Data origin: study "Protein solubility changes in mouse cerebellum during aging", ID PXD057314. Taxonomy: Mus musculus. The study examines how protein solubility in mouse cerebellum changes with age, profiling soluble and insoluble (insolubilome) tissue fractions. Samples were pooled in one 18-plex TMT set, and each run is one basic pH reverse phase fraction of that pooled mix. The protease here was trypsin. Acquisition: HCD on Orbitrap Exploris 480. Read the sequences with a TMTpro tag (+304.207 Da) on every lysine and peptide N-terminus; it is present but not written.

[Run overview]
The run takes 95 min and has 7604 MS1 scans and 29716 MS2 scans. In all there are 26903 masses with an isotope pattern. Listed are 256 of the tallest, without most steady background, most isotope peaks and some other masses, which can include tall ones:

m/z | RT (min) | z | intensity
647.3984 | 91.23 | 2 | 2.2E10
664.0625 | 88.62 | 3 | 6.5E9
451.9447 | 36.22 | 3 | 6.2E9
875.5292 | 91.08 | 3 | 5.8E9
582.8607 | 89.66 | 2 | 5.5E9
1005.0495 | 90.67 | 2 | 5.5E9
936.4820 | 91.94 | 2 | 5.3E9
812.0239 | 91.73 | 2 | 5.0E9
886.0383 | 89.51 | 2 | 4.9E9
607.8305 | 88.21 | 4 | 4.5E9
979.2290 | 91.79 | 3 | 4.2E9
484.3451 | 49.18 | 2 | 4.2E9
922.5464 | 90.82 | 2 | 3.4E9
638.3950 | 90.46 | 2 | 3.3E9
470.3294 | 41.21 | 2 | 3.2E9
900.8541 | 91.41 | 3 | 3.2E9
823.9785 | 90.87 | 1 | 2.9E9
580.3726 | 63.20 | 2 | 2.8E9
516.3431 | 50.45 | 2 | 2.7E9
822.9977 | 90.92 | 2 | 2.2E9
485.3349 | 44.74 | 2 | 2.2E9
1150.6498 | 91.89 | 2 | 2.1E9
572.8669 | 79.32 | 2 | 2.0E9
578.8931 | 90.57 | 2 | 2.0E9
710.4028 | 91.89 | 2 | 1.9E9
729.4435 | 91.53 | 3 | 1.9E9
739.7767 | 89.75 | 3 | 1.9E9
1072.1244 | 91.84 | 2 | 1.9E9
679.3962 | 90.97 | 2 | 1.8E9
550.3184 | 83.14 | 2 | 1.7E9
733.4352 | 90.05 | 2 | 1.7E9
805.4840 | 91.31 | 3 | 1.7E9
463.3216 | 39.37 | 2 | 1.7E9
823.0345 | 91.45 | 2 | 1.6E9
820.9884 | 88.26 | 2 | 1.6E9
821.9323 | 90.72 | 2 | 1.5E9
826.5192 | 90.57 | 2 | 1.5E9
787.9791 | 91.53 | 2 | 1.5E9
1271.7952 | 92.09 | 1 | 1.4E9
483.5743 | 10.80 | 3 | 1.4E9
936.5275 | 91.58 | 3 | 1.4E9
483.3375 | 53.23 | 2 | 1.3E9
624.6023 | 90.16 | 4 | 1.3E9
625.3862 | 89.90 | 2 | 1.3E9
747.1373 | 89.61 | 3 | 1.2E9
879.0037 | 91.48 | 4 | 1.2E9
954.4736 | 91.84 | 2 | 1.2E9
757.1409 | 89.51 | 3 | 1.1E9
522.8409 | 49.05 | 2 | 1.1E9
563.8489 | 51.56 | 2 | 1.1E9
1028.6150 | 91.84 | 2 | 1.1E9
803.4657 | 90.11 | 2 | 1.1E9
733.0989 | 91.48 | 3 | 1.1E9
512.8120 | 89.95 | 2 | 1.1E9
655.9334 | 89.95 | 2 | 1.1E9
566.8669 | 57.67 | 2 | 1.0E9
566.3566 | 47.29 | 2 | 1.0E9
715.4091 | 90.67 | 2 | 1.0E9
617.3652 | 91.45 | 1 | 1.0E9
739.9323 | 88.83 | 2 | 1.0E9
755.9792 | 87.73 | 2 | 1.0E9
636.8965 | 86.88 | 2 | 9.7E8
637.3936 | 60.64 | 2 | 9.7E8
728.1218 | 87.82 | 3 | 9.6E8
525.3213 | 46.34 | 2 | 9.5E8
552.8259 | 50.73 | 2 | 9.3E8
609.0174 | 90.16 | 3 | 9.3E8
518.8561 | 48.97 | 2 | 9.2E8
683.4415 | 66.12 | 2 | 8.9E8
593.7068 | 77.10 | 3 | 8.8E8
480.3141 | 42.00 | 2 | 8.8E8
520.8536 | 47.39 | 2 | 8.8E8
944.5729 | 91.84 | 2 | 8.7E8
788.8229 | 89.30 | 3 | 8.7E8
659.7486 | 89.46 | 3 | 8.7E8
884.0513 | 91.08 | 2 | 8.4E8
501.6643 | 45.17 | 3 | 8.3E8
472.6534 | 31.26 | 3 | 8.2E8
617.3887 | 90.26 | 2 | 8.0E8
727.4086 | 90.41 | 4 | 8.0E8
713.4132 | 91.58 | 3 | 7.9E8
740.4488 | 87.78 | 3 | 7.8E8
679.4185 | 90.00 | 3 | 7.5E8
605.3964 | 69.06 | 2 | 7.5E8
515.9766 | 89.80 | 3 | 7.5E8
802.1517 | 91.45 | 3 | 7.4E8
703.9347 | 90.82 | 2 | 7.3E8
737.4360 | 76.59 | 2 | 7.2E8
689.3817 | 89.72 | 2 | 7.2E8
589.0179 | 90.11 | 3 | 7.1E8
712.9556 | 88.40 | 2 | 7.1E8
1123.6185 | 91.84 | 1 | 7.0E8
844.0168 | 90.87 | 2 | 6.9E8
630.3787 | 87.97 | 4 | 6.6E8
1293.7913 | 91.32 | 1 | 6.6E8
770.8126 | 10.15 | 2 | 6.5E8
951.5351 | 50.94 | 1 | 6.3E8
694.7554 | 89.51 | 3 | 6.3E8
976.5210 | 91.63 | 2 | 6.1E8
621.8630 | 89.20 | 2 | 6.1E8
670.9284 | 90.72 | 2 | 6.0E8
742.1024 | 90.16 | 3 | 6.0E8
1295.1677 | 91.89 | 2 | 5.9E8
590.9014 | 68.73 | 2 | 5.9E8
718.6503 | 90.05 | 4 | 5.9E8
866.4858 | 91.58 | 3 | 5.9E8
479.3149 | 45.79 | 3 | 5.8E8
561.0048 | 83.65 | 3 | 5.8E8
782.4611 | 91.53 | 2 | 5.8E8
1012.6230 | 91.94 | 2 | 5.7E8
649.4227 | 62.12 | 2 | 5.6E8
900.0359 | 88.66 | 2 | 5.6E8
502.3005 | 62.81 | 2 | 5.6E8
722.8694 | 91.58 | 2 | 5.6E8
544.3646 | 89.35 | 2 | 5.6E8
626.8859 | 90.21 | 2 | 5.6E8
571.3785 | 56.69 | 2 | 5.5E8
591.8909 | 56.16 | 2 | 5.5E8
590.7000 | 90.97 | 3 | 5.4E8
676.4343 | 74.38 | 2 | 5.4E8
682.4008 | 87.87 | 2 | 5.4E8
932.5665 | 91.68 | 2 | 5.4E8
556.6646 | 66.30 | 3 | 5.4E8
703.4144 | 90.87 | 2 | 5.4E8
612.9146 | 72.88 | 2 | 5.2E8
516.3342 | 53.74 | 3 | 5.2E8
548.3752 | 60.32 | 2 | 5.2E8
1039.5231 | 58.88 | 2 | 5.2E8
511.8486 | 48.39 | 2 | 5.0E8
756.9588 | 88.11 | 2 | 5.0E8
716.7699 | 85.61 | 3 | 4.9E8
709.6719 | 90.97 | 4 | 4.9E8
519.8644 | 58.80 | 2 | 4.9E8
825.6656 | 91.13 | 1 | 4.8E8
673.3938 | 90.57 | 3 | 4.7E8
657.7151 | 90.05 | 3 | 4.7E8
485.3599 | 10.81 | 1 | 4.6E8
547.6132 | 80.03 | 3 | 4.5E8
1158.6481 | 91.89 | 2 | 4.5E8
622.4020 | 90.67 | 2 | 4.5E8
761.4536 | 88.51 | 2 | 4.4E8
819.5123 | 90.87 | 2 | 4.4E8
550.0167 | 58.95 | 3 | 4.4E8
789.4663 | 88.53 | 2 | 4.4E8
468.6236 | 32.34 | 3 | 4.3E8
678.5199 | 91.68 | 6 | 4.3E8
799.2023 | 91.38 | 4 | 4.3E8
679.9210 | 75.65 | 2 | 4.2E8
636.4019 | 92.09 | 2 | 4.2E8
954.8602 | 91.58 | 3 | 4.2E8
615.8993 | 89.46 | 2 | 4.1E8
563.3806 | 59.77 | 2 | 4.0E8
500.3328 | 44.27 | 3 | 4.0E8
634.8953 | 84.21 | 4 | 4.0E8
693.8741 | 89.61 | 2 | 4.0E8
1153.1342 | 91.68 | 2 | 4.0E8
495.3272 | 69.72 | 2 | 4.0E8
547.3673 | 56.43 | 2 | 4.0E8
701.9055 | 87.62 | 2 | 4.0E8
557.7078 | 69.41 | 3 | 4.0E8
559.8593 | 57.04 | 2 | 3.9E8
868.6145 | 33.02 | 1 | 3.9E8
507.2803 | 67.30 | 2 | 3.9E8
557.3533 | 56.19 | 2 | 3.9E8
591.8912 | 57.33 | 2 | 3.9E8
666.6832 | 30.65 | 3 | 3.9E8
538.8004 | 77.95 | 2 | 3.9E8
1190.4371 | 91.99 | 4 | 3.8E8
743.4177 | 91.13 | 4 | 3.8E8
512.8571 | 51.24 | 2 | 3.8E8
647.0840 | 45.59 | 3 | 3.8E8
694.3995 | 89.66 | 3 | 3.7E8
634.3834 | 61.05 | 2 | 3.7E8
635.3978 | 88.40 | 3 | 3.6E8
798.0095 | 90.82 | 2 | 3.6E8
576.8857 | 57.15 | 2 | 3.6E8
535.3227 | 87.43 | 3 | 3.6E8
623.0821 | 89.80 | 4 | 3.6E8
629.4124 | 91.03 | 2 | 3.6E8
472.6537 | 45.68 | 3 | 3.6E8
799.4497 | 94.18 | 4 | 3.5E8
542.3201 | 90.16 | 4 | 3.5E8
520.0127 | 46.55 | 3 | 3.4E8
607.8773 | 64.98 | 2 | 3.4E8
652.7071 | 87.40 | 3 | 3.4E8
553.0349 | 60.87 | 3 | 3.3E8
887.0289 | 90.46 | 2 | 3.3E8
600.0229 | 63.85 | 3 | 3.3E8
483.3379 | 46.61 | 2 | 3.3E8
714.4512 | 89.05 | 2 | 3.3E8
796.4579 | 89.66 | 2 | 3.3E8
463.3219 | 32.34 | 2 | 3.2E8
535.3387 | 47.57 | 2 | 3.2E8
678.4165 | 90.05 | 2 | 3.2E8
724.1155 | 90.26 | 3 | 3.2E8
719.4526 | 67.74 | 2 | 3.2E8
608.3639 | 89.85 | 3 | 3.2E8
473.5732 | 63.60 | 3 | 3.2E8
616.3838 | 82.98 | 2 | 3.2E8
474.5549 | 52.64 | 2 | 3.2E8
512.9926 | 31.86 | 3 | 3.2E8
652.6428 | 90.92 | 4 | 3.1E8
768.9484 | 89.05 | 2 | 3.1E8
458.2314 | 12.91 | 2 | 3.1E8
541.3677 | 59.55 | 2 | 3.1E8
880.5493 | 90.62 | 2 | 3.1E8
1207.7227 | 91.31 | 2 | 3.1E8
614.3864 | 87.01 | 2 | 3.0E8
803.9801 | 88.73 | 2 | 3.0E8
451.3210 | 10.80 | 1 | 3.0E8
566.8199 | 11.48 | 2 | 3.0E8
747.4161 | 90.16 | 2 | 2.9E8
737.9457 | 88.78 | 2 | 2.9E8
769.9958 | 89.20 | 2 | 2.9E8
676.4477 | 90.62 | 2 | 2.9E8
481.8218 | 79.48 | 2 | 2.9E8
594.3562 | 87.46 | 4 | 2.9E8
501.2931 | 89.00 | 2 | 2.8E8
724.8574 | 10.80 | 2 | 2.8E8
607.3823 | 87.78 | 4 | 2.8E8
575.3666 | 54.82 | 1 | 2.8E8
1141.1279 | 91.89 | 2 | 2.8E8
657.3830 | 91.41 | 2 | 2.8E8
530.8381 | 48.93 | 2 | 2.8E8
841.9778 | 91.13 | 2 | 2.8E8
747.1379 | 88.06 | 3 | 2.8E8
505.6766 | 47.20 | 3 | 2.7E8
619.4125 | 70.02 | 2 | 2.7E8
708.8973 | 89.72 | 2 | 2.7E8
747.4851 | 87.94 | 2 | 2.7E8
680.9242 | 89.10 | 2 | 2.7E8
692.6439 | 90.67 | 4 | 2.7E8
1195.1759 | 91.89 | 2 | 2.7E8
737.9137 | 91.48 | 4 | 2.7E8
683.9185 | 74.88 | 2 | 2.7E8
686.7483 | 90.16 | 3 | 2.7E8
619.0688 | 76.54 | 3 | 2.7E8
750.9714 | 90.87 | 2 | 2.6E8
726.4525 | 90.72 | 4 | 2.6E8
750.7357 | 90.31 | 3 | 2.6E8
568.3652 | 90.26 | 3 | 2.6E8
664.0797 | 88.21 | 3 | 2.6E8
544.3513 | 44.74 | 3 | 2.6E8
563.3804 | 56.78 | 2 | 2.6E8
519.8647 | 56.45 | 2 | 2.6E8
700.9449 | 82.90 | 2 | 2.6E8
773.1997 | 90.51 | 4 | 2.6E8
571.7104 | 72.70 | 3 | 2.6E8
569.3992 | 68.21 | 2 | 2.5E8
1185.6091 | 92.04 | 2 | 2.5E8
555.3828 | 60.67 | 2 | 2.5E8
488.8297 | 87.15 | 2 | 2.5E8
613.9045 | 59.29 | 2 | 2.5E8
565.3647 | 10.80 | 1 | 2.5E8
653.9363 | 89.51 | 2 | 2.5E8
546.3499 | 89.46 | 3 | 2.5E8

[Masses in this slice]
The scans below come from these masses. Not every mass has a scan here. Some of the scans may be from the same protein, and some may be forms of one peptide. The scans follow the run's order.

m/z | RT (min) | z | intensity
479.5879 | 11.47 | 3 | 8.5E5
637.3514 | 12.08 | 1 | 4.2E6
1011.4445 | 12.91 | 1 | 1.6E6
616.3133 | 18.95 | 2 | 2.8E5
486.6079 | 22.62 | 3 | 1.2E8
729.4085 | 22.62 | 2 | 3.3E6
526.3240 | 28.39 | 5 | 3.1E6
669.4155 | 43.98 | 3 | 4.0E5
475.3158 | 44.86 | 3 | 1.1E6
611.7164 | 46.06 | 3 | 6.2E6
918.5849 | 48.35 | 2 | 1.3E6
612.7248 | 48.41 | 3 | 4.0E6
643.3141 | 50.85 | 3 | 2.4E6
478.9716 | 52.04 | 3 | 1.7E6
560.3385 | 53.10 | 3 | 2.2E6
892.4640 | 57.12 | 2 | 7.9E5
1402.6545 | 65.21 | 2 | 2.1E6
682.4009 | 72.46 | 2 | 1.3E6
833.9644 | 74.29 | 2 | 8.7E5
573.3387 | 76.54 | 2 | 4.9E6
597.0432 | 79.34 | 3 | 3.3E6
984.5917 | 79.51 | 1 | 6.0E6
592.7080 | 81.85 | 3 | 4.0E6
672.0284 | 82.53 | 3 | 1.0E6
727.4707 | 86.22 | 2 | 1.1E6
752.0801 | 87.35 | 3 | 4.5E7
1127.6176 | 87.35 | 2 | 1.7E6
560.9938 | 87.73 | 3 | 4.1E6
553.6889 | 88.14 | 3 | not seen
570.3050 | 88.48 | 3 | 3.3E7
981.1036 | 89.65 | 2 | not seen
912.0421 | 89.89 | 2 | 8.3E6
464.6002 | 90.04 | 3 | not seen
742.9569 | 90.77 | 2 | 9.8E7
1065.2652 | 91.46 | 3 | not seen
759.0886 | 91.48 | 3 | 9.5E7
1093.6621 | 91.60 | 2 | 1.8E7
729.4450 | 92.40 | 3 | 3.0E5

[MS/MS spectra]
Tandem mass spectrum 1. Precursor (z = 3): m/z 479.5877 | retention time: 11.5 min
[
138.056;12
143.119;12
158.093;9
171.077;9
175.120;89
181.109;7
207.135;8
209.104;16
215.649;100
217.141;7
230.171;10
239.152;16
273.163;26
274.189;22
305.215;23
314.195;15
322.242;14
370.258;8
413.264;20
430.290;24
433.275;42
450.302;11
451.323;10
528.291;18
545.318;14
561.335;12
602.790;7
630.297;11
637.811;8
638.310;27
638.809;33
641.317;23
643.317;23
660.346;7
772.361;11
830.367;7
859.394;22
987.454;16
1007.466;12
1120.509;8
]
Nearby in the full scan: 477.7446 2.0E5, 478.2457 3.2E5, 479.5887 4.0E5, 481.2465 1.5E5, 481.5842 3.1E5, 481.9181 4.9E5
Identified fragments: 175.120 is y1 +R; 430.290 is y3 +VR; 215.649 is y3^2; 545.318 is y4 +D; 273.163 is y4^2; 660.346 is y5 +D; 433.275 is b1 +Q; 561.335 is b2 +Q; 1007.466 is b6; 158.093 is y1-NH3; 314.195 is y2-NH3; 413.264 is y3-NH3; 207.135 is y3-NH3^2; 528.291 is y4-NH3; 643.317 is y5-NH3; 772.361 is y6-NH3; 859.394 is y7-NH3; 987.454 is y8-NH3; 305.215 is whole tag
Candidate: QQSEDDVRR [0.99]

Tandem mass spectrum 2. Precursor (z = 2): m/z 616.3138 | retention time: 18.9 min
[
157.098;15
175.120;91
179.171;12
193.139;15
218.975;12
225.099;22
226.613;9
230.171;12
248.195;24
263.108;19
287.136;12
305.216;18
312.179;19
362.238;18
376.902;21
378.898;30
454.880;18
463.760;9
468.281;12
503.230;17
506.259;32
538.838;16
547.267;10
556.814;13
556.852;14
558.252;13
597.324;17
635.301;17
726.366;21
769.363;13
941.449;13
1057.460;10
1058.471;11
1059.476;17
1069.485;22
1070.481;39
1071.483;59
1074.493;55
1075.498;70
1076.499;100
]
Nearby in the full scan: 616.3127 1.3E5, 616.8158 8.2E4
Identified fragments: 175.120 is y1 +R; 506.259 is y4 +TTE; 635.301 is y5 +E; 468.281 is b1 +Y; 597.324 is b2 +E; 726.366 is b3 +E; 287.136 is y2-NH3; 305.216 is whole tag
Candidate: YEETTER [0.55] / another sequence or form [0.45]

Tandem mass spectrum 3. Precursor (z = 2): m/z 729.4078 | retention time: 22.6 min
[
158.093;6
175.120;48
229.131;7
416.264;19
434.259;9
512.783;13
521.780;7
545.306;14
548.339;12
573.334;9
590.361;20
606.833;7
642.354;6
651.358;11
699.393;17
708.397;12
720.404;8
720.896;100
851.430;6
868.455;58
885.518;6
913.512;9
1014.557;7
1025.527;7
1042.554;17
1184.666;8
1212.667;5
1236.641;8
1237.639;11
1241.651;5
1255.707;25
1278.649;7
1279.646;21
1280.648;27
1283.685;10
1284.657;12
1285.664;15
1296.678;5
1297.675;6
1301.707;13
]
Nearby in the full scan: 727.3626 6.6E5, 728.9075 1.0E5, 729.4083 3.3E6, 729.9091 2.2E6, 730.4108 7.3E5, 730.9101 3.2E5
Identified fragments: 175.120 is y1 +R; 416.264 is y4 +VAA; 545.306 is y5 +E; 868.455 is y8 +PPE; 512.783 is y9^2 +R; 434.259 is b1 +E; 590.361 is b2 +R; 913.512 is b5 +PPE; 1042.554 is b6 +E; 521.780 is b6^2; 1212.667 is b8 +VA; 606.833 is b8^2; 642.354 is b9^2 +A; 158.093 is y1-NH3; 229.131 is y2-NH3; 851.430 is y8-NH3; 573.334 is b2-NH3; 1025.527 is b6-NH3; 885.518 is a5; 1014.557 is a6; 1184.666 is a8; 720.404 is precursor-H2O^2; 720.896 is precursor-NH3^2
Candidate: ERPPEEVAAR [0.99]

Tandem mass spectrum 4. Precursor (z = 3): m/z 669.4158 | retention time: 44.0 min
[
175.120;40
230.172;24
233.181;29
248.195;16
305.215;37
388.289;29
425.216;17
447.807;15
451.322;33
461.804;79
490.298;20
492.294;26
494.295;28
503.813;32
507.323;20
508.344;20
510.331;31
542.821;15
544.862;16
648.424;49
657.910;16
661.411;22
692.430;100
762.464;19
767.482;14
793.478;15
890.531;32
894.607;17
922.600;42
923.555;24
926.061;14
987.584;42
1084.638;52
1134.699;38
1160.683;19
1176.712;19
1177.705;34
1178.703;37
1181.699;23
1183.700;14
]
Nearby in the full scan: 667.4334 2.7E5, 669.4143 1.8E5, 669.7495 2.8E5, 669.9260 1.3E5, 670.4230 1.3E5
Identified fragments: 451.322 is y1 +K; 508.344 is y2 +G; 692.430 is y4 +PS; 793.478 is y5 +T; 890.531 is y6 +P; 987.584 is y7 +P; 494.295 is y7^2; 1084.638 is y8 +P; 542.821 is y8^2; 490.298 is b2 +GQ; 922.600 is b3 +K; 461.804 is b3^2; 510.331 is b4^2 +P; 657.910 is b7^2 +PPT; 894.607 is a3; 305.215 is whole tag
Candidate: GQKPPPTPSGK [0.99]

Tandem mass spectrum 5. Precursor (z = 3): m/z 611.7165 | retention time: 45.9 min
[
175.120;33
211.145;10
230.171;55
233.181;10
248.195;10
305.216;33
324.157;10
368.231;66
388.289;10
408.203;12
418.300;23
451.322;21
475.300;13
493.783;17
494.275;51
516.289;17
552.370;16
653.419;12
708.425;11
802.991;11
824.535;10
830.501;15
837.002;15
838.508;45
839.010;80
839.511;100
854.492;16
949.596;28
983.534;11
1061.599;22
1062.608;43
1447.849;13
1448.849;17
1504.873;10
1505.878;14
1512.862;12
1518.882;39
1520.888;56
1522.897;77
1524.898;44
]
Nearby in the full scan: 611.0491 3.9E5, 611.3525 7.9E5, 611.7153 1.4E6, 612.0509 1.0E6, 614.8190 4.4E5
Identified fragments: 451.322 is y1 +K; 552.370 is y2 +T; 653.419 is y3 +T; 854.492 is y5 +SN; 983.534 is y6 +E; 708.425 is y7^2 +K; 418.300 is b1 +L; 305.216 is whole tag
Candidate: LKESNTTK [0.90]

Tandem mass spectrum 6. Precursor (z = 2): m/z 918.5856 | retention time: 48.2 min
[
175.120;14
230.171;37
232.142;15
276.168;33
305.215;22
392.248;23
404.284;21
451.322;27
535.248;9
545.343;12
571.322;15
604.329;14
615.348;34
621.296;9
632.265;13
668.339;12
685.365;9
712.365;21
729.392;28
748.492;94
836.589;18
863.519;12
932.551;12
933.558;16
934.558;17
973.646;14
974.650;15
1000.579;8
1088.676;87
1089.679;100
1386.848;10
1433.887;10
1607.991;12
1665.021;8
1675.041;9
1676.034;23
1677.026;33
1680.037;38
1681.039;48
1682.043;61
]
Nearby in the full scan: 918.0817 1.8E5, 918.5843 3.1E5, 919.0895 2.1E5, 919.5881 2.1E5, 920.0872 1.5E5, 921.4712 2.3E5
Identified fragments: 451.322 is y1 +K; 748.492 is y4 +PSL; 863.519 is y5 +D; 1000.579 is y6 +H; 404.284 is b1 +V; 836.589 is b2 +K; 973.646 is b3 +H; 1088.676 is b4 +D; 305.215 is whole tag; 974.650 is b3 iso1; 1089.679 is b4 iso1
Candidate: VKHDPSLK [0.99]

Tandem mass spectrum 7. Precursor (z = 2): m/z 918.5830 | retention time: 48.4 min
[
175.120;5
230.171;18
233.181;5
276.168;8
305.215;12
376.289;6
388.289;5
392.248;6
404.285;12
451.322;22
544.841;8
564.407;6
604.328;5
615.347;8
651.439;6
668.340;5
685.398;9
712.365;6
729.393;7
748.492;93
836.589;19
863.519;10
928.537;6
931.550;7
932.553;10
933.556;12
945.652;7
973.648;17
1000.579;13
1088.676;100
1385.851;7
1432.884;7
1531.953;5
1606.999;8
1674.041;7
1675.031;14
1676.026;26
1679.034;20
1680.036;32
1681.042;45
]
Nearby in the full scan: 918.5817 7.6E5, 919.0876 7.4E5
The same precursor as scan 6 and at about the same time. Shared peaks include that scan's b1, b2, b3, b4, y1, y4, y5 and y6.
Identified fragments: 451.322 is y1 +K; 564.407 is y2 +L; 651.439 is y3 +S; 748.492 is y4 +P; 863.519 is y5 +D; 1000.579 is y6 +H; 1432.884 is y7 +K; 404.285 is b1 +V; 836.589 is b2 +K; 973.648 is b3 +H; 1088.676 is b4 +D; 544.841 is b4^2; 1385.851 is b7 +PSL; 376.289 is a1; 945.652 is a3; 685.398 is int. KHD; 305.215 is whole tag
Candidate: VKHDPSLK [0.99]

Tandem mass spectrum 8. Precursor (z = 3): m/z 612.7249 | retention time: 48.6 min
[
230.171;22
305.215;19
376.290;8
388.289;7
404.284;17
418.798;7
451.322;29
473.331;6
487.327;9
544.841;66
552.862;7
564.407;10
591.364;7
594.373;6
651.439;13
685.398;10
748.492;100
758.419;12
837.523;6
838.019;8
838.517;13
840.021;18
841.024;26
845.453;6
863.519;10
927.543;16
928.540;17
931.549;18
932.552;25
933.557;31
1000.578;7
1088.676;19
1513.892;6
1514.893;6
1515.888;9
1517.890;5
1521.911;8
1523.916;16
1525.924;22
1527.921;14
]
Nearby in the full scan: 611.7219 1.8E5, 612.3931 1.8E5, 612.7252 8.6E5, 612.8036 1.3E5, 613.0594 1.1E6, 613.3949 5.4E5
The same neutral mass as scan 7, in a different charge state and at about the same time. Recurring here: that scan's b4, b4^2, y1, y2, y3, y4, y5 and y6.
Identified fragments: 451.322 is y1 +K; 564.407 is y2 +L; 651.439 is y3 +S; 748.492 is y4 +P; 863.519 is y5 +D; 1000.578 is y6 +H; 404.284 is b1 +V; 418.798 is b2^2 +K; 487.327 is b3^2 +H; 1088.676 is b4 +D; 544.841 is b4^2; 376.290 is a1; 685.398 is int. KHD; 305.215 is whole tag
Candidate: VKHDPSLK [0.99]

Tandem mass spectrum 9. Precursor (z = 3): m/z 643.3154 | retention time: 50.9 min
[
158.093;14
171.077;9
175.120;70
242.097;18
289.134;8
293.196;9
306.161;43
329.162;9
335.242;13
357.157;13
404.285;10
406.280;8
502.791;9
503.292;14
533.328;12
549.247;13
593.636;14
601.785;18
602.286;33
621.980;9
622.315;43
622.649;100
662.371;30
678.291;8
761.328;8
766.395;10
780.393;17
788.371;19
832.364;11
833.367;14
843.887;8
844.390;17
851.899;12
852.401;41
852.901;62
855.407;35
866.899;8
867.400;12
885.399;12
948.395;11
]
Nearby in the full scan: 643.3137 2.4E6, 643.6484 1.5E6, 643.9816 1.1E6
Identified fragments: 175.120 is y1 +R; 306.161 is y2 +M; 549.247 is y4 +NE; 678.291 is y5 +E; 404.285 is b1 +V; 533.328 is b2 +E; 662.371 is b3 +E; 158.093 is y1-NH3; 289.134 is y2-NH3; 761.328 is y6-CH4SO; 832.364 is y7-CH4SO; 621.980 is precursor-CH4SO^3
Candidate: VEEVRDAM[Oxidation]ENEMR [0.99]

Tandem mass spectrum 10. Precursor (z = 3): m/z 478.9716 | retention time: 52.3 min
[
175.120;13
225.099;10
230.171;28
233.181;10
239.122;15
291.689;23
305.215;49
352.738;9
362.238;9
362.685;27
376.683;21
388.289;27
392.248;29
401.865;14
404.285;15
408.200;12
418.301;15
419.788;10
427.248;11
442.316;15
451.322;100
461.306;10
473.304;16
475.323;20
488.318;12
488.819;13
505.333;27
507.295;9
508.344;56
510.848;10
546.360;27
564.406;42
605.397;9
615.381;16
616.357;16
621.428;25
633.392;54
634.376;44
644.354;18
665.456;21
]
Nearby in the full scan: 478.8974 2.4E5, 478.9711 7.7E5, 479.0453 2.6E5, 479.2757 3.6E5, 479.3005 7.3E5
Identified fragments: 451.322 is y1 +K; 564.406 is y2 +L; 665.456 is y3 +T; 418.301 is b1 +L; 475.323 is b2 +G; 546.360 is b3 +A; 633.392 is b4 +S; 615.381 is b4-H2O; 427.248 is b6-H2O^2; 605.397 is a4; 305.215 is whole tag
Candidate: LGASHTLK [0.99]

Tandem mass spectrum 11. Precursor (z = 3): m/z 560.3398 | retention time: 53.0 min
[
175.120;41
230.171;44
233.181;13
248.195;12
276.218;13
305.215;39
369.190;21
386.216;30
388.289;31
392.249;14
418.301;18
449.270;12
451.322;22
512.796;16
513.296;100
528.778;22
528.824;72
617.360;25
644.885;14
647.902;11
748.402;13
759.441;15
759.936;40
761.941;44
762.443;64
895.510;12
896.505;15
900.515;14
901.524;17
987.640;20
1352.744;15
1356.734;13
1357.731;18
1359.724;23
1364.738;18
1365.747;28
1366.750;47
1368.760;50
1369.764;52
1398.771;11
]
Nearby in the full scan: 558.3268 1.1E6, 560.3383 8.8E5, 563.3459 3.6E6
Identified fragments: 175.120 is y1 +R; 386.216 is y3 +PN; 392.249 is b1 +S; 449.270 is b2 +G; 617.360 is b4 +PA; 748.402 is b5 +M; 369.190 is y3-NH3; 305.215 is whole tag
Candidate: SGPAMLKPNR [0.90]

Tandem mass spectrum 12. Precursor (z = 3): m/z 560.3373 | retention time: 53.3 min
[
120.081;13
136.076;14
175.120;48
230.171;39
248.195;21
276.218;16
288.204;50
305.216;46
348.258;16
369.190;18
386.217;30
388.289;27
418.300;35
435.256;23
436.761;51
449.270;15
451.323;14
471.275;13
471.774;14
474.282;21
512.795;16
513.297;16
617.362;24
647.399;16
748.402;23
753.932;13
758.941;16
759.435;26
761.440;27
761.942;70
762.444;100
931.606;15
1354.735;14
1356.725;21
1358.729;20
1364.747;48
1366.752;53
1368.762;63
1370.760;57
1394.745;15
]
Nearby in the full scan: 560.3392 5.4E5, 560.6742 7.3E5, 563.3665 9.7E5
The same precursor as scan 11 and at about the same time. Shared peaks include scan 11's b2, b4, b5, y1 and y3.
Identified fragments: 175.120 is y1 +R; 386.217 is y3 +PN; 931.606 is y5 +LK; 449.270 is b2 +SG; 617.362 is b4 +PA; 748.402 is b5 +M; 647.399 is b7^2 +LK; 369.190 is y3-NH3; 305.216 is whole tag
Candidate: SGPAMLKPNR [0.99]

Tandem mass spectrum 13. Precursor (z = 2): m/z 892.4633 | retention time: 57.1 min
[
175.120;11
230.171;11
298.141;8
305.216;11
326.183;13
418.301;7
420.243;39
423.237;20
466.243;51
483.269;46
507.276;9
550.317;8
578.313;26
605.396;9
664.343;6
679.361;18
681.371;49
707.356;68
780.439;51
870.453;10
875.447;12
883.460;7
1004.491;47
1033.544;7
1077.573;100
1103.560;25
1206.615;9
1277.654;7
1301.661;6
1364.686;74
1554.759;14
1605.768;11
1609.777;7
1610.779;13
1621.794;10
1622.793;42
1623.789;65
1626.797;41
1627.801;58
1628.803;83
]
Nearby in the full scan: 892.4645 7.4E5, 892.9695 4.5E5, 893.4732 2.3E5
Identified fragments: 175.120 is y1 +R; 483.269 is y5; 681.371 is y7 +PT; 780.439 is y8 +V; 1077.573 is y11 +PAE; 1206.615 is y12 +E; 1277.654 is y13 +A; 1364.686 is y14 +S; 420.243 is b1 +D; 507.276 is b2 +S; 578.313 is b3 +A; 707.356 is b4 +E; 875.447 is b6 +PA; 1004.491 is b7 +E; 1103.560 is b8 +V; 1301.661 is b10 +PT; 466.243 is y5-NH3; 664.343 is y7-NH3; 550.317 is a3; 679.361 is a4; 883.460 is precursor-H2O^2; 298.141 is int. AEP; 305.216 is whole tag
Candidate: DSAEPAEVPTPPGGR [0.99]

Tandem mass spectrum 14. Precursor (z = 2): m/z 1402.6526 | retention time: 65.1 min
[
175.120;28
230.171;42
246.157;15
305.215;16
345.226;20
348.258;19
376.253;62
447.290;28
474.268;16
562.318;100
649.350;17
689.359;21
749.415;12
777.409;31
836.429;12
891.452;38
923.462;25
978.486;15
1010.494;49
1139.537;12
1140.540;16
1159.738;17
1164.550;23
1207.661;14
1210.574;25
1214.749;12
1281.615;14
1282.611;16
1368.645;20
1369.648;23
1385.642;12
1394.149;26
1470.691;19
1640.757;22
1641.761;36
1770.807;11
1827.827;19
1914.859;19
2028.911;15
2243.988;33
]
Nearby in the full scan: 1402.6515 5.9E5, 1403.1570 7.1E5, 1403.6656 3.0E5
Identified fragments: 175.120 is y1 +R; 246.157 is y2 +A; 345.226 is y3 +V; 474.268 is y4 +E; 689.359 is y6 +SQ; 836.429 is y7 +F; 923.462 is y8 +S; 1010.494 is y9 +S; 1139.537 is y10 +E; 1210.574 is y11 +A; 1281.615 is y12 +A; 1368.645 is y13 +S; 1640.757 is y16 +GNT; 376.253 is b1 +A; 447.290 is b2 +A; 562.318 is b3 +D; 649.350 is b4 +S; 777.409 is b5 +Q; 891.452 is b6 +N; 978.486 is b7 +S; 1164.550 is b9 +GE; 348.258 is a1; 749.415 is a5; 1394.149 is precursor-NH3^2; 305.215 is whole tag; 1140.540 is y10 iso1; 1282.611 is y12 iso1; 1369.648 is y13 iso1; 1641.761 is y16 iso1
Candidate: AADSQNSGEGNTSAAESSFSQEVAR [0.99]

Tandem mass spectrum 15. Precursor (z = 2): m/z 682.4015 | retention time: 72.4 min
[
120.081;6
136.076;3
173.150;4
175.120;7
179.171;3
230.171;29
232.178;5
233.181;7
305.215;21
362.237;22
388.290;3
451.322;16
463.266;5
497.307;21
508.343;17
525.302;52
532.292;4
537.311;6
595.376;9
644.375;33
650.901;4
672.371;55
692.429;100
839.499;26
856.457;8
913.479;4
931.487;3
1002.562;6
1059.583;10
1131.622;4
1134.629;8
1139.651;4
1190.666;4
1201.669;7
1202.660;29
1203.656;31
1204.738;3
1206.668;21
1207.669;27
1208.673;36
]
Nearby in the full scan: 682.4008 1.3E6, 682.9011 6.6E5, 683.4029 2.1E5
Identified fragments: 451.322 is y1 +K; 508.343 is y2 +G; 595.376 is y3 +S; 692.429 is y4 +P; 839.499 is y5 +F; 1002.562 is y6 +Y; 362.237 is b1 +G; 525.302 is b2 +Y; 672.371 is b3 +F; 856.457 is b5 +PS; 913.479 is b6 +G; 497.307 is a2; 644.375 is a3; 120.081 is immonium F; 136.076 is immonium Y; 305.215 is whole tag
Candidate: GYFPSGK [0.99]

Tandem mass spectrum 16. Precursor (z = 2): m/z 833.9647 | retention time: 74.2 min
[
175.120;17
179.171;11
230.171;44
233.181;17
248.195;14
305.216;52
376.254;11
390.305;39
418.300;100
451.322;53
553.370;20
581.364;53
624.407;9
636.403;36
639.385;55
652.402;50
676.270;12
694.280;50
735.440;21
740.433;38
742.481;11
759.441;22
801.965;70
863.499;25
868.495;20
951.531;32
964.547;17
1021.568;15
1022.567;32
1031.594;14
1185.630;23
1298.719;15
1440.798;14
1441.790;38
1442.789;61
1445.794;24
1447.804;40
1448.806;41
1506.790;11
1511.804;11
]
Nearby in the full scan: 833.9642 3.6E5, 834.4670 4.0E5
Identified fragments: 451.322 is y1 +K; 639.385 is y3 +GM; 740.433 is y4 +T; 868.495 is y5 +Q; 418.300 is b1 +L; 581.364 is b2 +Y; 652.402 is b3 +A; 951.531 is y6-CH4SO; 1022.567 is y7-CH4SO; 1185.630 is y8-CH4SO; 735.440 is b4-CH4SO; 863.499 is b5-CH4SO; 964.547 is b6-CH4SO; 1021.568 is b7-CH4SO; 390.305 is a1; 553.370 is a2; 624.407 is a3; 801.965 is precursor-CH4SO^2; 305.216 is whole tag
Candidate: LYAM[Oxidation]QTGMK [0.99]

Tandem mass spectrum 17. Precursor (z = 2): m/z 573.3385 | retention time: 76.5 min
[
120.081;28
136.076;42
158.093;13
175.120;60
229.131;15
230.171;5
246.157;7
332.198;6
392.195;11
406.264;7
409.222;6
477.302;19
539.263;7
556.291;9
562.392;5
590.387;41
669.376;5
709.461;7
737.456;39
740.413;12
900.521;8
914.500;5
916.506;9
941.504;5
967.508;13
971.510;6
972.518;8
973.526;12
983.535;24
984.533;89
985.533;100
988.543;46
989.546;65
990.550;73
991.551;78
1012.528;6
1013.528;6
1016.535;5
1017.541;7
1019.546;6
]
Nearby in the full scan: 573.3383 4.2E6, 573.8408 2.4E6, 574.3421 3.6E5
Identified fragments: 175.120 is y1 +R; 246.157 is y2 +A; 409.222 is y3 +Y; 556.291 is y4 +F; 669.376 is y5 +L; 740.413 is y6 +A; 406.264 is b1 +T; 477.302 is b2 +A; 590.387 is b3 +L; 737.456 is b4 +F; 900.521 is b5 +Y; 158.093 is y1-NH3; 229.131 is y2-NH3; 392.195 is y3-NH3; 539.263 is y4-NH3; 562.392 is a3; 709.461 is a4; 332.198 is int. ALF; 120.081 is immonium F; 136.076 is immonium Y
Candidate: TALFYAR [0.99]

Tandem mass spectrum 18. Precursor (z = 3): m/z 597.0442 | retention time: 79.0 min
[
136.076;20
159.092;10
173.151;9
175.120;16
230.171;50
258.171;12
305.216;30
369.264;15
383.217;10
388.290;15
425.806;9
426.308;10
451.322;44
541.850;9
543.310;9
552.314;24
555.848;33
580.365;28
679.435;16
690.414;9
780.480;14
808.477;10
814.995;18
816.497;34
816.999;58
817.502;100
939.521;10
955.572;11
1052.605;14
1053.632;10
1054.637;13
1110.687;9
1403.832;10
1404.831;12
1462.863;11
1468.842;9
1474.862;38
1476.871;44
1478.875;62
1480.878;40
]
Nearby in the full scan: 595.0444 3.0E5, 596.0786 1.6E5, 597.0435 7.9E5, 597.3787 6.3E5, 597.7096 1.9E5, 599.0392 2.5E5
Identified fragments: 451.322 is y1 +K; 580.365 is y2 +E; 679.435 is y3 +V; 808.477 is y4 +E; 939.521 is y5 +M; 1052.605 is y6 +L; 369.264 is b1^2 +K; 425.806 is b2^2 +L; 1110.687 is b4 +ME; 555.848 is b4^2; 305.216 is whole tag; 426.308 is b2^2 iso1
Candidate: KLMEVEK [0.99]

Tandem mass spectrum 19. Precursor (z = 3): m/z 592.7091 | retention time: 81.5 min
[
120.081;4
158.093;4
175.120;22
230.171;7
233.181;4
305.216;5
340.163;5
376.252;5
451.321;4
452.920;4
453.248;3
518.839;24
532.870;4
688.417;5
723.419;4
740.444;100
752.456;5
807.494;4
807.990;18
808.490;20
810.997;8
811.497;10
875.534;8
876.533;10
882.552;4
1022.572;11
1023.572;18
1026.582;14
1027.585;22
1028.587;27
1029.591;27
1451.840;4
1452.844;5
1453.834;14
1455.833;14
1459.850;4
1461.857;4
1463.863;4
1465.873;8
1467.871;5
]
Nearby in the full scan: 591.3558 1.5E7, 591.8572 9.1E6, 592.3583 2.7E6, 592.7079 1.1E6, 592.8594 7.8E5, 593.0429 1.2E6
Identified fragments: 175.120 is y1 +R; 740.444 is y6; 376.252 is b1 +A; 518.839 is b4^2 +LKD; 688.417 is b7^2 +PNQ; 158.093 is y1-NH3; 723.419 is y6-NH3; 340.163 is int. PNQ; 453.248 is int. PNQL; 305.216 is whole tag
Candidate: ALKDPNQLIR [0.90]

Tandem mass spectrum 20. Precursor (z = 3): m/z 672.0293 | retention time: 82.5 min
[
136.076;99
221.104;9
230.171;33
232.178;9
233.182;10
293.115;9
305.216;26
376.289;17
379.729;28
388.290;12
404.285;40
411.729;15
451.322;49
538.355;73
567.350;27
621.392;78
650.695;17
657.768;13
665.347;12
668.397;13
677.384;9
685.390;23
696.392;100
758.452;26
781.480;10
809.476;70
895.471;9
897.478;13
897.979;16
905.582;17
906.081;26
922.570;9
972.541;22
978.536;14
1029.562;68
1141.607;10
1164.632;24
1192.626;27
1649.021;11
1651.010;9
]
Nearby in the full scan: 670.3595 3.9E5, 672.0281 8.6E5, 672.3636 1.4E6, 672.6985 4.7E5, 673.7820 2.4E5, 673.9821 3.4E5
Identified fragments: 451.322 is y1 +K; 538.355 is y2 +S; 685.390 is y3 +M[Oxidation]; 411.729 is y4^2 +H; 404.285 is b1 +V; 567.350 is b2 +Y; 696.392 is b3 +E; 809.476 is b4 +I; 972.541 is b5 +Y; 1029.562 is b6 +G; 1192.626 is b7 +Y; 665.347 is b8^2 +H; 621.392 is y3-CH4SO; 758.452 is y4-CH4SO; 379.729 is y4-CH4SO^2; 978.536 is y6-CH4SO; 1141.607 is y7-CH4SO; 376.289 is a1; 668.397 is a3; 781.480 is a4; 1164.632 is a7; 650.695 is precursor-CH4SO^3; 293.115 is int. YE; 136.076 is immonium Y; 305.216 is whole tag
Candidate: VYEIYGYHM[Oxidation]SK [0.99]

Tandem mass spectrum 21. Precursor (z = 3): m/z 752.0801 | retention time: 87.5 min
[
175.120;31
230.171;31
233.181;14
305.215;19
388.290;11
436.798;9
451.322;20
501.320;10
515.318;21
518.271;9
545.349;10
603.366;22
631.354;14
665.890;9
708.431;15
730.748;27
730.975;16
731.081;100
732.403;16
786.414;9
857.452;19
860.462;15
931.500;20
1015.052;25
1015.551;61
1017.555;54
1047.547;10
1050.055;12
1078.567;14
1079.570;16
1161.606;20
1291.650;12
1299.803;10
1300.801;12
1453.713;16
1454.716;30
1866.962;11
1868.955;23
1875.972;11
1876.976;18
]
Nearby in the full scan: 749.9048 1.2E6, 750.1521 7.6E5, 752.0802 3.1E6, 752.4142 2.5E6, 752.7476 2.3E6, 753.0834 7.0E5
Identified fragments: 175.120 is y1 +R; 518.271 is y4 +QQS; 631.354 is y5 +L; 732.403 is y6 +T; 860.462 is y7 +Q; 931.500 is y8 +A; 1078.567 is y9 +F; 515.318 is b3^2 +KYE; 1161.606 is y10-CH4SO; 1453.713 is y12-CH4SO; 730.748 is precursor-CH4SO^3; 305.215 is whole tag; 1079.570 is y9 iso1
Candidate: KYEM[Oxidation]FAQTLQQSR [0.99]

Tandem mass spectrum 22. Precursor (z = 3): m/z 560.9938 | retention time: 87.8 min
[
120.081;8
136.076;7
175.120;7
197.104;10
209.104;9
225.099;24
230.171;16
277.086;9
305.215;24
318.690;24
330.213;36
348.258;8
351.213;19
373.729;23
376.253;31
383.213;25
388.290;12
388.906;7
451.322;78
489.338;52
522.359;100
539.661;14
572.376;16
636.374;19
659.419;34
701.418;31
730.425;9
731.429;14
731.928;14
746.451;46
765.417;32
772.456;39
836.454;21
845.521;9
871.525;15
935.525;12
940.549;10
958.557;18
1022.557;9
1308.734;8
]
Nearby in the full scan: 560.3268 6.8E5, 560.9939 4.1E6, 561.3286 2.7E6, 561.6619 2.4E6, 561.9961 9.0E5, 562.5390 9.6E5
Identified fragments: 451.322 is y1 +K; 522.359 is y2 +A; 659.419 is y3 +H; 330.213 is y3^2; 746.451 is y4 +S; 373.729 is y4^2; 845.521 is y5 +V; 376.253 is b1 +A; 489.338 is b2 +L; 636.374 is b3 +M[Oxidation]; 765.417 is b4 +E; 836.454 is b5 +A; 935.525 is b6 +V; 1022.557 is b7 +S; 572.376 is b3-CH4SO; 701.418 is b4-CH4SO; 772.456 is b5-CH4SO; 871.525 is b6-CH4SO; 958.557 is b7-CH4SO; 348.258 is a1; 539.661 is precursor-CH4SO^3; 197.104 is int. SH-CO; 209.104 is int. HA; 225.099 is int. SH; 277.086 is int. M[Oxidation]E; 305.215 is whole tag
Candidate: ALM[Oxidation]EAVSHAK [0.99]

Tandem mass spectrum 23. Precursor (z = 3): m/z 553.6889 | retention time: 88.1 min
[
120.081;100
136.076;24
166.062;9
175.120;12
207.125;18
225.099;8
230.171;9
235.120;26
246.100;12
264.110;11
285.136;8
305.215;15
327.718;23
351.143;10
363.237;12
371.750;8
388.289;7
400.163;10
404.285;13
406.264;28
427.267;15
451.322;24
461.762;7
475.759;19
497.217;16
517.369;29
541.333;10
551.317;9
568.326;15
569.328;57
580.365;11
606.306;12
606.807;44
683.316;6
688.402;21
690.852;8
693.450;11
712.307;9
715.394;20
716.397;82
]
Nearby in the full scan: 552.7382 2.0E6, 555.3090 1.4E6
Identified fragments: 451.322 is y1 +K; 580.365 is y2 +E; 693.450 is y3 +L; 404.285 is b1 +V; 517.369 is b2 +L; 327.718 is b3^2 +H; 363.237 is b4^2 +A; 427.267 is b5^2 +Q; 305.215 is whole tag
Candidate: VLHAQILEK [0.99]

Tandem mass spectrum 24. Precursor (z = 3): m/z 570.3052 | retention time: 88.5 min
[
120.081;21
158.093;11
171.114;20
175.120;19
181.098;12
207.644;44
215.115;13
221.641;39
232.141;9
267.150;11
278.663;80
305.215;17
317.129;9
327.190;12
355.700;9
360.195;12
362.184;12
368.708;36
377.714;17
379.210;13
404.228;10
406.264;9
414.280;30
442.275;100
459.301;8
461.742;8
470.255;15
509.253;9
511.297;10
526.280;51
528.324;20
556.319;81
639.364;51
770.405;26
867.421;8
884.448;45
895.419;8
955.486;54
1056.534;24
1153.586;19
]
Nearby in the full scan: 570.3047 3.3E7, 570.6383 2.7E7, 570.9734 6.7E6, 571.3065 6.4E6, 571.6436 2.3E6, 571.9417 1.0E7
Identified fragments: 175.120 is y1 +R; 232.141 is y2 +G; 379.210 is y3 +F; 526.280 is y4 +F; 639.364 is y5 +I; 770.405 is y6 +M; 884.448 is y7 +N; 955.486 is y8 +A; 1056.534 is y9 +T; 1153.586 is y10 +P; 442.275 is b1 +H; 221.641 is b1^2; 556.319 is b2 +N; 278.663 is b2^2; 327.190 is b3^2 +P; 377.714 is b4^2 +T; 470.255 is b6^2 +AN; 158.093 is y1-NH3; 215.115 is y2-NH3; 362.184 is y3-NH3; 509.253 is y4-NH3; 867.421 is y7-NH3; 368.708 is b4-H2O^2; 404.228 is b5-H2O^2; 461.742 is b6-NH3^2; 414.280 is a1; 528.324 is a2; 317.129 is int. ANM; 120.081 is immonium F; 305.215 is whole tag
Candidate: HNPTANMIFFGR [0.99]

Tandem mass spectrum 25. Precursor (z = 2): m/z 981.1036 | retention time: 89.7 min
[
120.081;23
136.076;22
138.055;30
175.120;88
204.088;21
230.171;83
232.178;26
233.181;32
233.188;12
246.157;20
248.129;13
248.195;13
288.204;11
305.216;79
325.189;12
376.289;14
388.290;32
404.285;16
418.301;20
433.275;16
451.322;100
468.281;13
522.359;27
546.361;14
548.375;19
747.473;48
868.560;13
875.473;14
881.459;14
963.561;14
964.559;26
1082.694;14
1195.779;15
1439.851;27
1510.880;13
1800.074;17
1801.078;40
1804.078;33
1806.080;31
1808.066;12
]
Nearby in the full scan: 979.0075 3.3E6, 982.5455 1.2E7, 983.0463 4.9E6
Identified fragments: 451.322 is y1 +K; 522.359 is y2 +A; 868.560 is b2 +MK; 1082.694 is b4 +TI; 1195.779 is b5 +I; 1439.851 is b7 +ED; 1510.880 is b8 +A; 305.216 is whole tag
Candidate: MKTIIEDAK [0.75] / another sequence or form [0.25]

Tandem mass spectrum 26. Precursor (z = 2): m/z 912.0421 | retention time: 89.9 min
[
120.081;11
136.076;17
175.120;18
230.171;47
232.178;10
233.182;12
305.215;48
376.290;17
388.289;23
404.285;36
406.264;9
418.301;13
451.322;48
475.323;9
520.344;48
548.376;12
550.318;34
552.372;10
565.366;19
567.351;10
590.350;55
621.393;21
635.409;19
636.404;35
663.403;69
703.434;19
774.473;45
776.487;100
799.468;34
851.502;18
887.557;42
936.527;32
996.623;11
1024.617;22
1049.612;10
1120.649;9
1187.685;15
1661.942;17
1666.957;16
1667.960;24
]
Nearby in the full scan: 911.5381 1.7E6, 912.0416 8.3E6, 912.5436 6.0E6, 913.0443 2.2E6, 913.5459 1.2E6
Identified fragments: 451.322 is y1 +K; 565.366 is y2 +N; 636.404 is y3 +A; 799.468 is y4 +Y; 936.527 is y5 +H; 1049.612 is y6 +L; 1120.649 is y7 +A; 404.285 is b1 +V; 475.323 is b2 +A; 590.350 is b3 +D; 703.434 is b4 +I; 774.473 is b5 +A; 887.557 is b6 +L; 1024.617 is b7 +H; 1187.685 is b8 +Y; 376.290 is a1; 996.623 is a7; 136.076 is immonium Y; 305.215 is whole tag
Candidate: VADIALHYANK [0.99]

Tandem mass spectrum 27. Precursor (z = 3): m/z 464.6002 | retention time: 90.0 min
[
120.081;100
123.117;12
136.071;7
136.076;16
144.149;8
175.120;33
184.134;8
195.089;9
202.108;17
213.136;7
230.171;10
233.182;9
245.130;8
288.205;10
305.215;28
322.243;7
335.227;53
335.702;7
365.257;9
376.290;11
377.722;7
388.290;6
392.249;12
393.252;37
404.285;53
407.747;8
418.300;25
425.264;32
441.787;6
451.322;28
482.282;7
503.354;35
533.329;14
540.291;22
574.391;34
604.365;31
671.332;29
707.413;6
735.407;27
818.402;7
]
Identified fragments: 175.120 is y1 +R; 288.205 is y2 +I; 425.264 is y3 +H; 213.136 is y3^2; 540.291 is y4 +D; 671.332 is y5 +M; 818.402 is y6 +F; 404.285 is b1 +V; 503.354 is b2 +V; 574.391 is b3 +A; 376.290 is a1; 120.081 is immonium F; 305.215 is whole tag
Candidate: VVAFMDHIR [0.99]

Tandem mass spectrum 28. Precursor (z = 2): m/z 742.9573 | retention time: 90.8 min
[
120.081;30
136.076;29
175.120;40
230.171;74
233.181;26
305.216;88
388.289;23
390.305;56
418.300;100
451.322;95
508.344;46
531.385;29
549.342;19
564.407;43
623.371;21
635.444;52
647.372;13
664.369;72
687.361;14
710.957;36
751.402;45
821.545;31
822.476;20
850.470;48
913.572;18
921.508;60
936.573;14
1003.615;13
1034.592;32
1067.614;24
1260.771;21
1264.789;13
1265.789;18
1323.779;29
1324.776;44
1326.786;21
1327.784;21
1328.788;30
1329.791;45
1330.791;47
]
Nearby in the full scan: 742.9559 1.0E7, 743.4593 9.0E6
Identified fragments: 451.322 is y1 +K; 564.407 is y2 +L; 635.444 is y3 +A; 821.545 is y5 +SV; 936.573 is y6 +D; 1067.614 is y7 +M; 418.300 is b1 +L; 549.342 is b2 +M; 664.369 is b3 +D; 751.402 is b4 +S; 850.470 is b5 +V; 921.508 is b6 +A; 1034.592 is b7 +L; 390.305 is a1; 822.476 is a5; 305.216 is whole tag
Candidate: LMDSVALK [0.99]

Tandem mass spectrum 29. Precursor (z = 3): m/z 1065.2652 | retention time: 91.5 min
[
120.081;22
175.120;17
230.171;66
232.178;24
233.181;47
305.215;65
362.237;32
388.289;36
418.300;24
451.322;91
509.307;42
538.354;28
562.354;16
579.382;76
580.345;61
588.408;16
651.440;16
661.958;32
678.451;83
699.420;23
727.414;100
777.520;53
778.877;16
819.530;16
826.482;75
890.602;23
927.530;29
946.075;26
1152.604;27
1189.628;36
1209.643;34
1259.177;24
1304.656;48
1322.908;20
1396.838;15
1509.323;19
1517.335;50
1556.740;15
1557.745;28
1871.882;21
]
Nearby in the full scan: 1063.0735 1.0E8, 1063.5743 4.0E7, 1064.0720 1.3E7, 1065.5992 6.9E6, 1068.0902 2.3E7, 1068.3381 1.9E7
Identified fragments: 451.322 is y1 +K; 579.382 is y2 +Q; 678.451 is y3 +V; 777.520 is y4 +V; 890.602 is y5 +I; 1322.908 is y6 +K; 661.958 is y6^2; 819.530 is y9^2 +TVD; 362.237 is b1 +G; 509.307 is b2 +F; 580.345 is b3 +A; 727.414 is b4 +F; 826.482 is b5 +V; 927.530 is b6 +T; 1189.628 is b8 +FD; 1304.656 is b9 +D; 1556.740 is b11 +HD; 778.877 is b11^2; 1871.882 is b14 +TVD; 1152.604 is b15^2 +K; 562.354 is y2-NH3; 699.420 is a4; 120.081 is immonium F; 305.215 is whole tag; 1557.745 is b11 iso1
Candidate: GFAFVTFDDHDTVDKIVVQK [0.99]

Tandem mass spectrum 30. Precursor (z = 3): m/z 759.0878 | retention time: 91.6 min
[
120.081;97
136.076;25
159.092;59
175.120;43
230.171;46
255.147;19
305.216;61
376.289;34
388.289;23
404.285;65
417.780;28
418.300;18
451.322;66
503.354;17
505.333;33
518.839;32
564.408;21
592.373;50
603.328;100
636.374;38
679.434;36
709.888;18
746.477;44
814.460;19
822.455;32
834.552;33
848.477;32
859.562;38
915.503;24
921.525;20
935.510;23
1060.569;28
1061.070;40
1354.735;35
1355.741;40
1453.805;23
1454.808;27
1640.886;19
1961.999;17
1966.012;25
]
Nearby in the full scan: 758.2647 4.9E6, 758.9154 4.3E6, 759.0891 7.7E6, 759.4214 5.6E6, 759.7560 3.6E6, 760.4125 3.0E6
Identified fragments: 451.322 is y1 +K; 834.552 is y5; 417.780 is y5^2; 1354.735 is y9; 1453.805 is y10 +V; 404.285 is b1 +V; 505.333 is b2 +T; 636.374 is b3 +M; 822.455 is b4 +W; 921.525 is b5 +V; 376.289 is a1; 120.081 is immonium F; 159.092 is immonium W; 305.216 is whole tag; 1355.741 is y9 iso1; 1454.808 is y10 iso1
Candidate: VTMWVFEEDIGGRK [0.99]

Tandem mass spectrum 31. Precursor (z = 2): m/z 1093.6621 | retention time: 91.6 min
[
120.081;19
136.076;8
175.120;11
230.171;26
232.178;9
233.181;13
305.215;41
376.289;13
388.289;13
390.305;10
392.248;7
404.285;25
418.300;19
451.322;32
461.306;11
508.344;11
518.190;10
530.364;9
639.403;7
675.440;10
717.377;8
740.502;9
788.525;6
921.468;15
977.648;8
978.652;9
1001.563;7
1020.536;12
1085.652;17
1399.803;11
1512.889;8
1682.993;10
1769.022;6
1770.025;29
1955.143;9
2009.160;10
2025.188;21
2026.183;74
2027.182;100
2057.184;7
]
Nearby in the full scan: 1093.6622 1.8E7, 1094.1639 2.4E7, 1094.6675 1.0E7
Identified fragments: 451.322 is y1 +K; 977.648 is y6; 1769.022 is y13; 418.300 is b1 +I; 675.440 is b4 +SGL; 788.525 is b5 +I; 390.305 is a1; 136.076 is immonium Y; 305.215 is whole tag; 978.652 is y6 iso1
Candidate: ISGLIYEETRGVLK [0.90]

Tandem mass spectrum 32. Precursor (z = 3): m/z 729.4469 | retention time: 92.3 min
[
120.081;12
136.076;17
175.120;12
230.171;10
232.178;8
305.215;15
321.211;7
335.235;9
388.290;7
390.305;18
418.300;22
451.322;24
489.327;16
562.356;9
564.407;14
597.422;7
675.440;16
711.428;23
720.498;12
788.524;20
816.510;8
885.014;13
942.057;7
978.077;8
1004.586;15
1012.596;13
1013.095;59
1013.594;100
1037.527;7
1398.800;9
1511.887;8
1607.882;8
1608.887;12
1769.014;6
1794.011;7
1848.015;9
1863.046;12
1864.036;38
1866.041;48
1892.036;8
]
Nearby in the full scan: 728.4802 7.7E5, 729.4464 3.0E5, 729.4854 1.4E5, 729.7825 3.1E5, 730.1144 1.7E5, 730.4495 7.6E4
The same neutral mass as scan 31, at another charge. Shared peaks include scan 31's b1, b4, b5, y1 and y13.
Identified fragments: 451.322 is y1 +K; 564.407 is y2 +L; 720.498 is y4 +GV; 489.327 is y6^2 +TR; 1398.800 is y9 +YEE; 1511.887 is y10 +I; 1769.014 is y13 +SGL; 885.014 is y13^2; 418.300 is b1 +I; 562.356 is b3 +SG; 675.440 is b4 +L; 788.524 is b5 +I; 390.305 is a1; 136.076 is immonium Y; 305.215 is whole tag
Candidate: ISGLIYEETRGVLK [0.90]

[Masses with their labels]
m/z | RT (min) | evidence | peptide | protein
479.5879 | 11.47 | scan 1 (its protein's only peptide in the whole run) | QQSEDDVRR | Celf4 (rests on one peptide)
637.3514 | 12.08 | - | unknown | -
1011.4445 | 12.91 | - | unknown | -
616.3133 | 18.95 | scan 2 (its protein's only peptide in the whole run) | YEETTER (uncertain) | Klhl42, if the peptide is right (rests on one peptide)
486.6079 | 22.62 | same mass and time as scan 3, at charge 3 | ERPPEEVAAR | Immt
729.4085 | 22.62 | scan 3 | ERPPEEVAAR | Immt
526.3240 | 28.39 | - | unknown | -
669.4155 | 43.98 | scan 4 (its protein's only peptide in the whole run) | GQKPPPTPSGK | Farp1 (rests on one peptide)
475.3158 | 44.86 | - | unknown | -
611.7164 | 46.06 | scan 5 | LKESNTTK | Tpr
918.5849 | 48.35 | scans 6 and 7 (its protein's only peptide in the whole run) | VKHDPSLK | Nfasc (rests on one peptide)
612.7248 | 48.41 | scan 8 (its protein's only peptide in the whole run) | VKHDPSLK | Nfasc (rests on one peptide)
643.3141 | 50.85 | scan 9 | VEEVRDAM[Oxidation]ENEMR | Immt
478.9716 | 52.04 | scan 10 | LGASHTLK | Serpinb1b
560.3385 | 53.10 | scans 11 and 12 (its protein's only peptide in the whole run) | SGPAMLKPNR | Pde3a (rests on one peptide)
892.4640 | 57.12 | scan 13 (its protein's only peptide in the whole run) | DSAEPAEVPTPPGGR | Gpr153 (rests on one peptide)
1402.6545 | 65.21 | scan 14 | AADSQNSGEGNTSAAESSFSQEVAR | Tpr
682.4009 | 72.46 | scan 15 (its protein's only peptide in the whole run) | GYFPSGK | Tcf20 (rests on one peptide)
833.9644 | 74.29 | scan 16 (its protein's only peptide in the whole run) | LYAM[Oxidation]QTGMK | Vta1 (rests on one peptide)
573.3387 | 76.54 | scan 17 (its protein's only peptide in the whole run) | TALFYAR | Agap2 (rests on one peptide)
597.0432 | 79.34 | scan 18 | KLMEVEK | Tpr
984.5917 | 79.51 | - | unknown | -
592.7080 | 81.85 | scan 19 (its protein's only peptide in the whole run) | ALKDPNQLIR | Ap3b1 (rests on one peptide)
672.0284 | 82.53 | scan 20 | VYEIYGYHM[Oxidation]SK | Pgm2l1
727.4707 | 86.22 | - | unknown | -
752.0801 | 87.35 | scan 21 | KYEM[Oxidation]FAQTLQQSR | Vcp
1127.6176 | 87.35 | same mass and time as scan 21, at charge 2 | KYEM[Oxidation]FAQTLQQSR | Vcp
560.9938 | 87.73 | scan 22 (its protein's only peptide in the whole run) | ALM[Oxidation]EAVSHAK | Arfgef2 (rests on one peptide)
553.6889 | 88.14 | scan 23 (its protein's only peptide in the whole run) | VLHAQILEK | Amotl2 (rests on one peptide)
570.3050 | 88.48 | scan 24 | HNPTANMIFFGR | Serpinb1b
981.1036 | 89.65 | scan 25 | MKTIIEDAK (uncertain) | Immt, if the peptide is right
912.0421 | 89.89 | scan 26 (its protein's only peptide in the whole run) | VADIALHYANK | Cct8 (rests on one peptide)
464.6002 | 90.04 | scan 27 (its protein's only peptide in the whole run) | VVAFMDHIR | Nr2f2 (or a close relative) (rests on one peptide)
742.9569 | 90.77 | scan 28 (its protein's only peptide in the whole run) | LMDSVALK | Czib (rests on one peptide)
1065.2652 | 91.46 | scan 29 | GFAFVTFDDHDTVDKIVVQK | Hnrnpa3
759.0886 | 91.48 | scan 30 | VTMWVFEEDIGGRK | Gpd1
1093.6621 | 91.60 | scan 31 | ISGLIYEETRGVLK | H4c1
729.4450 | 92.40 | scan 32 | ISGLIYEETRGVLK | H4c1

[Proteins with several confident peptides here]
- Scans 3 and 9: 2 peptides of MICOS complex subunit Mic60 (Immt, Q8CAQ8). These scans cover residues 195-204 and 467-479 of its 757 residues. Scan 25 may belong here too.
- Scans 5, 14 and 18: 3 peptides of Nucleoprotein TPR (Tpr, F6ZDS4). These scans cover residues 226-233, 1081-1087 and 2099-2123 of its 2431 residues.
- Scans 10 and 24: 2 peptides of Leukocyte elastase inhibitor B (Serpinb1b, Q8VHP7). These scans cover residues 80-87 and 367-378 of its 382 residues.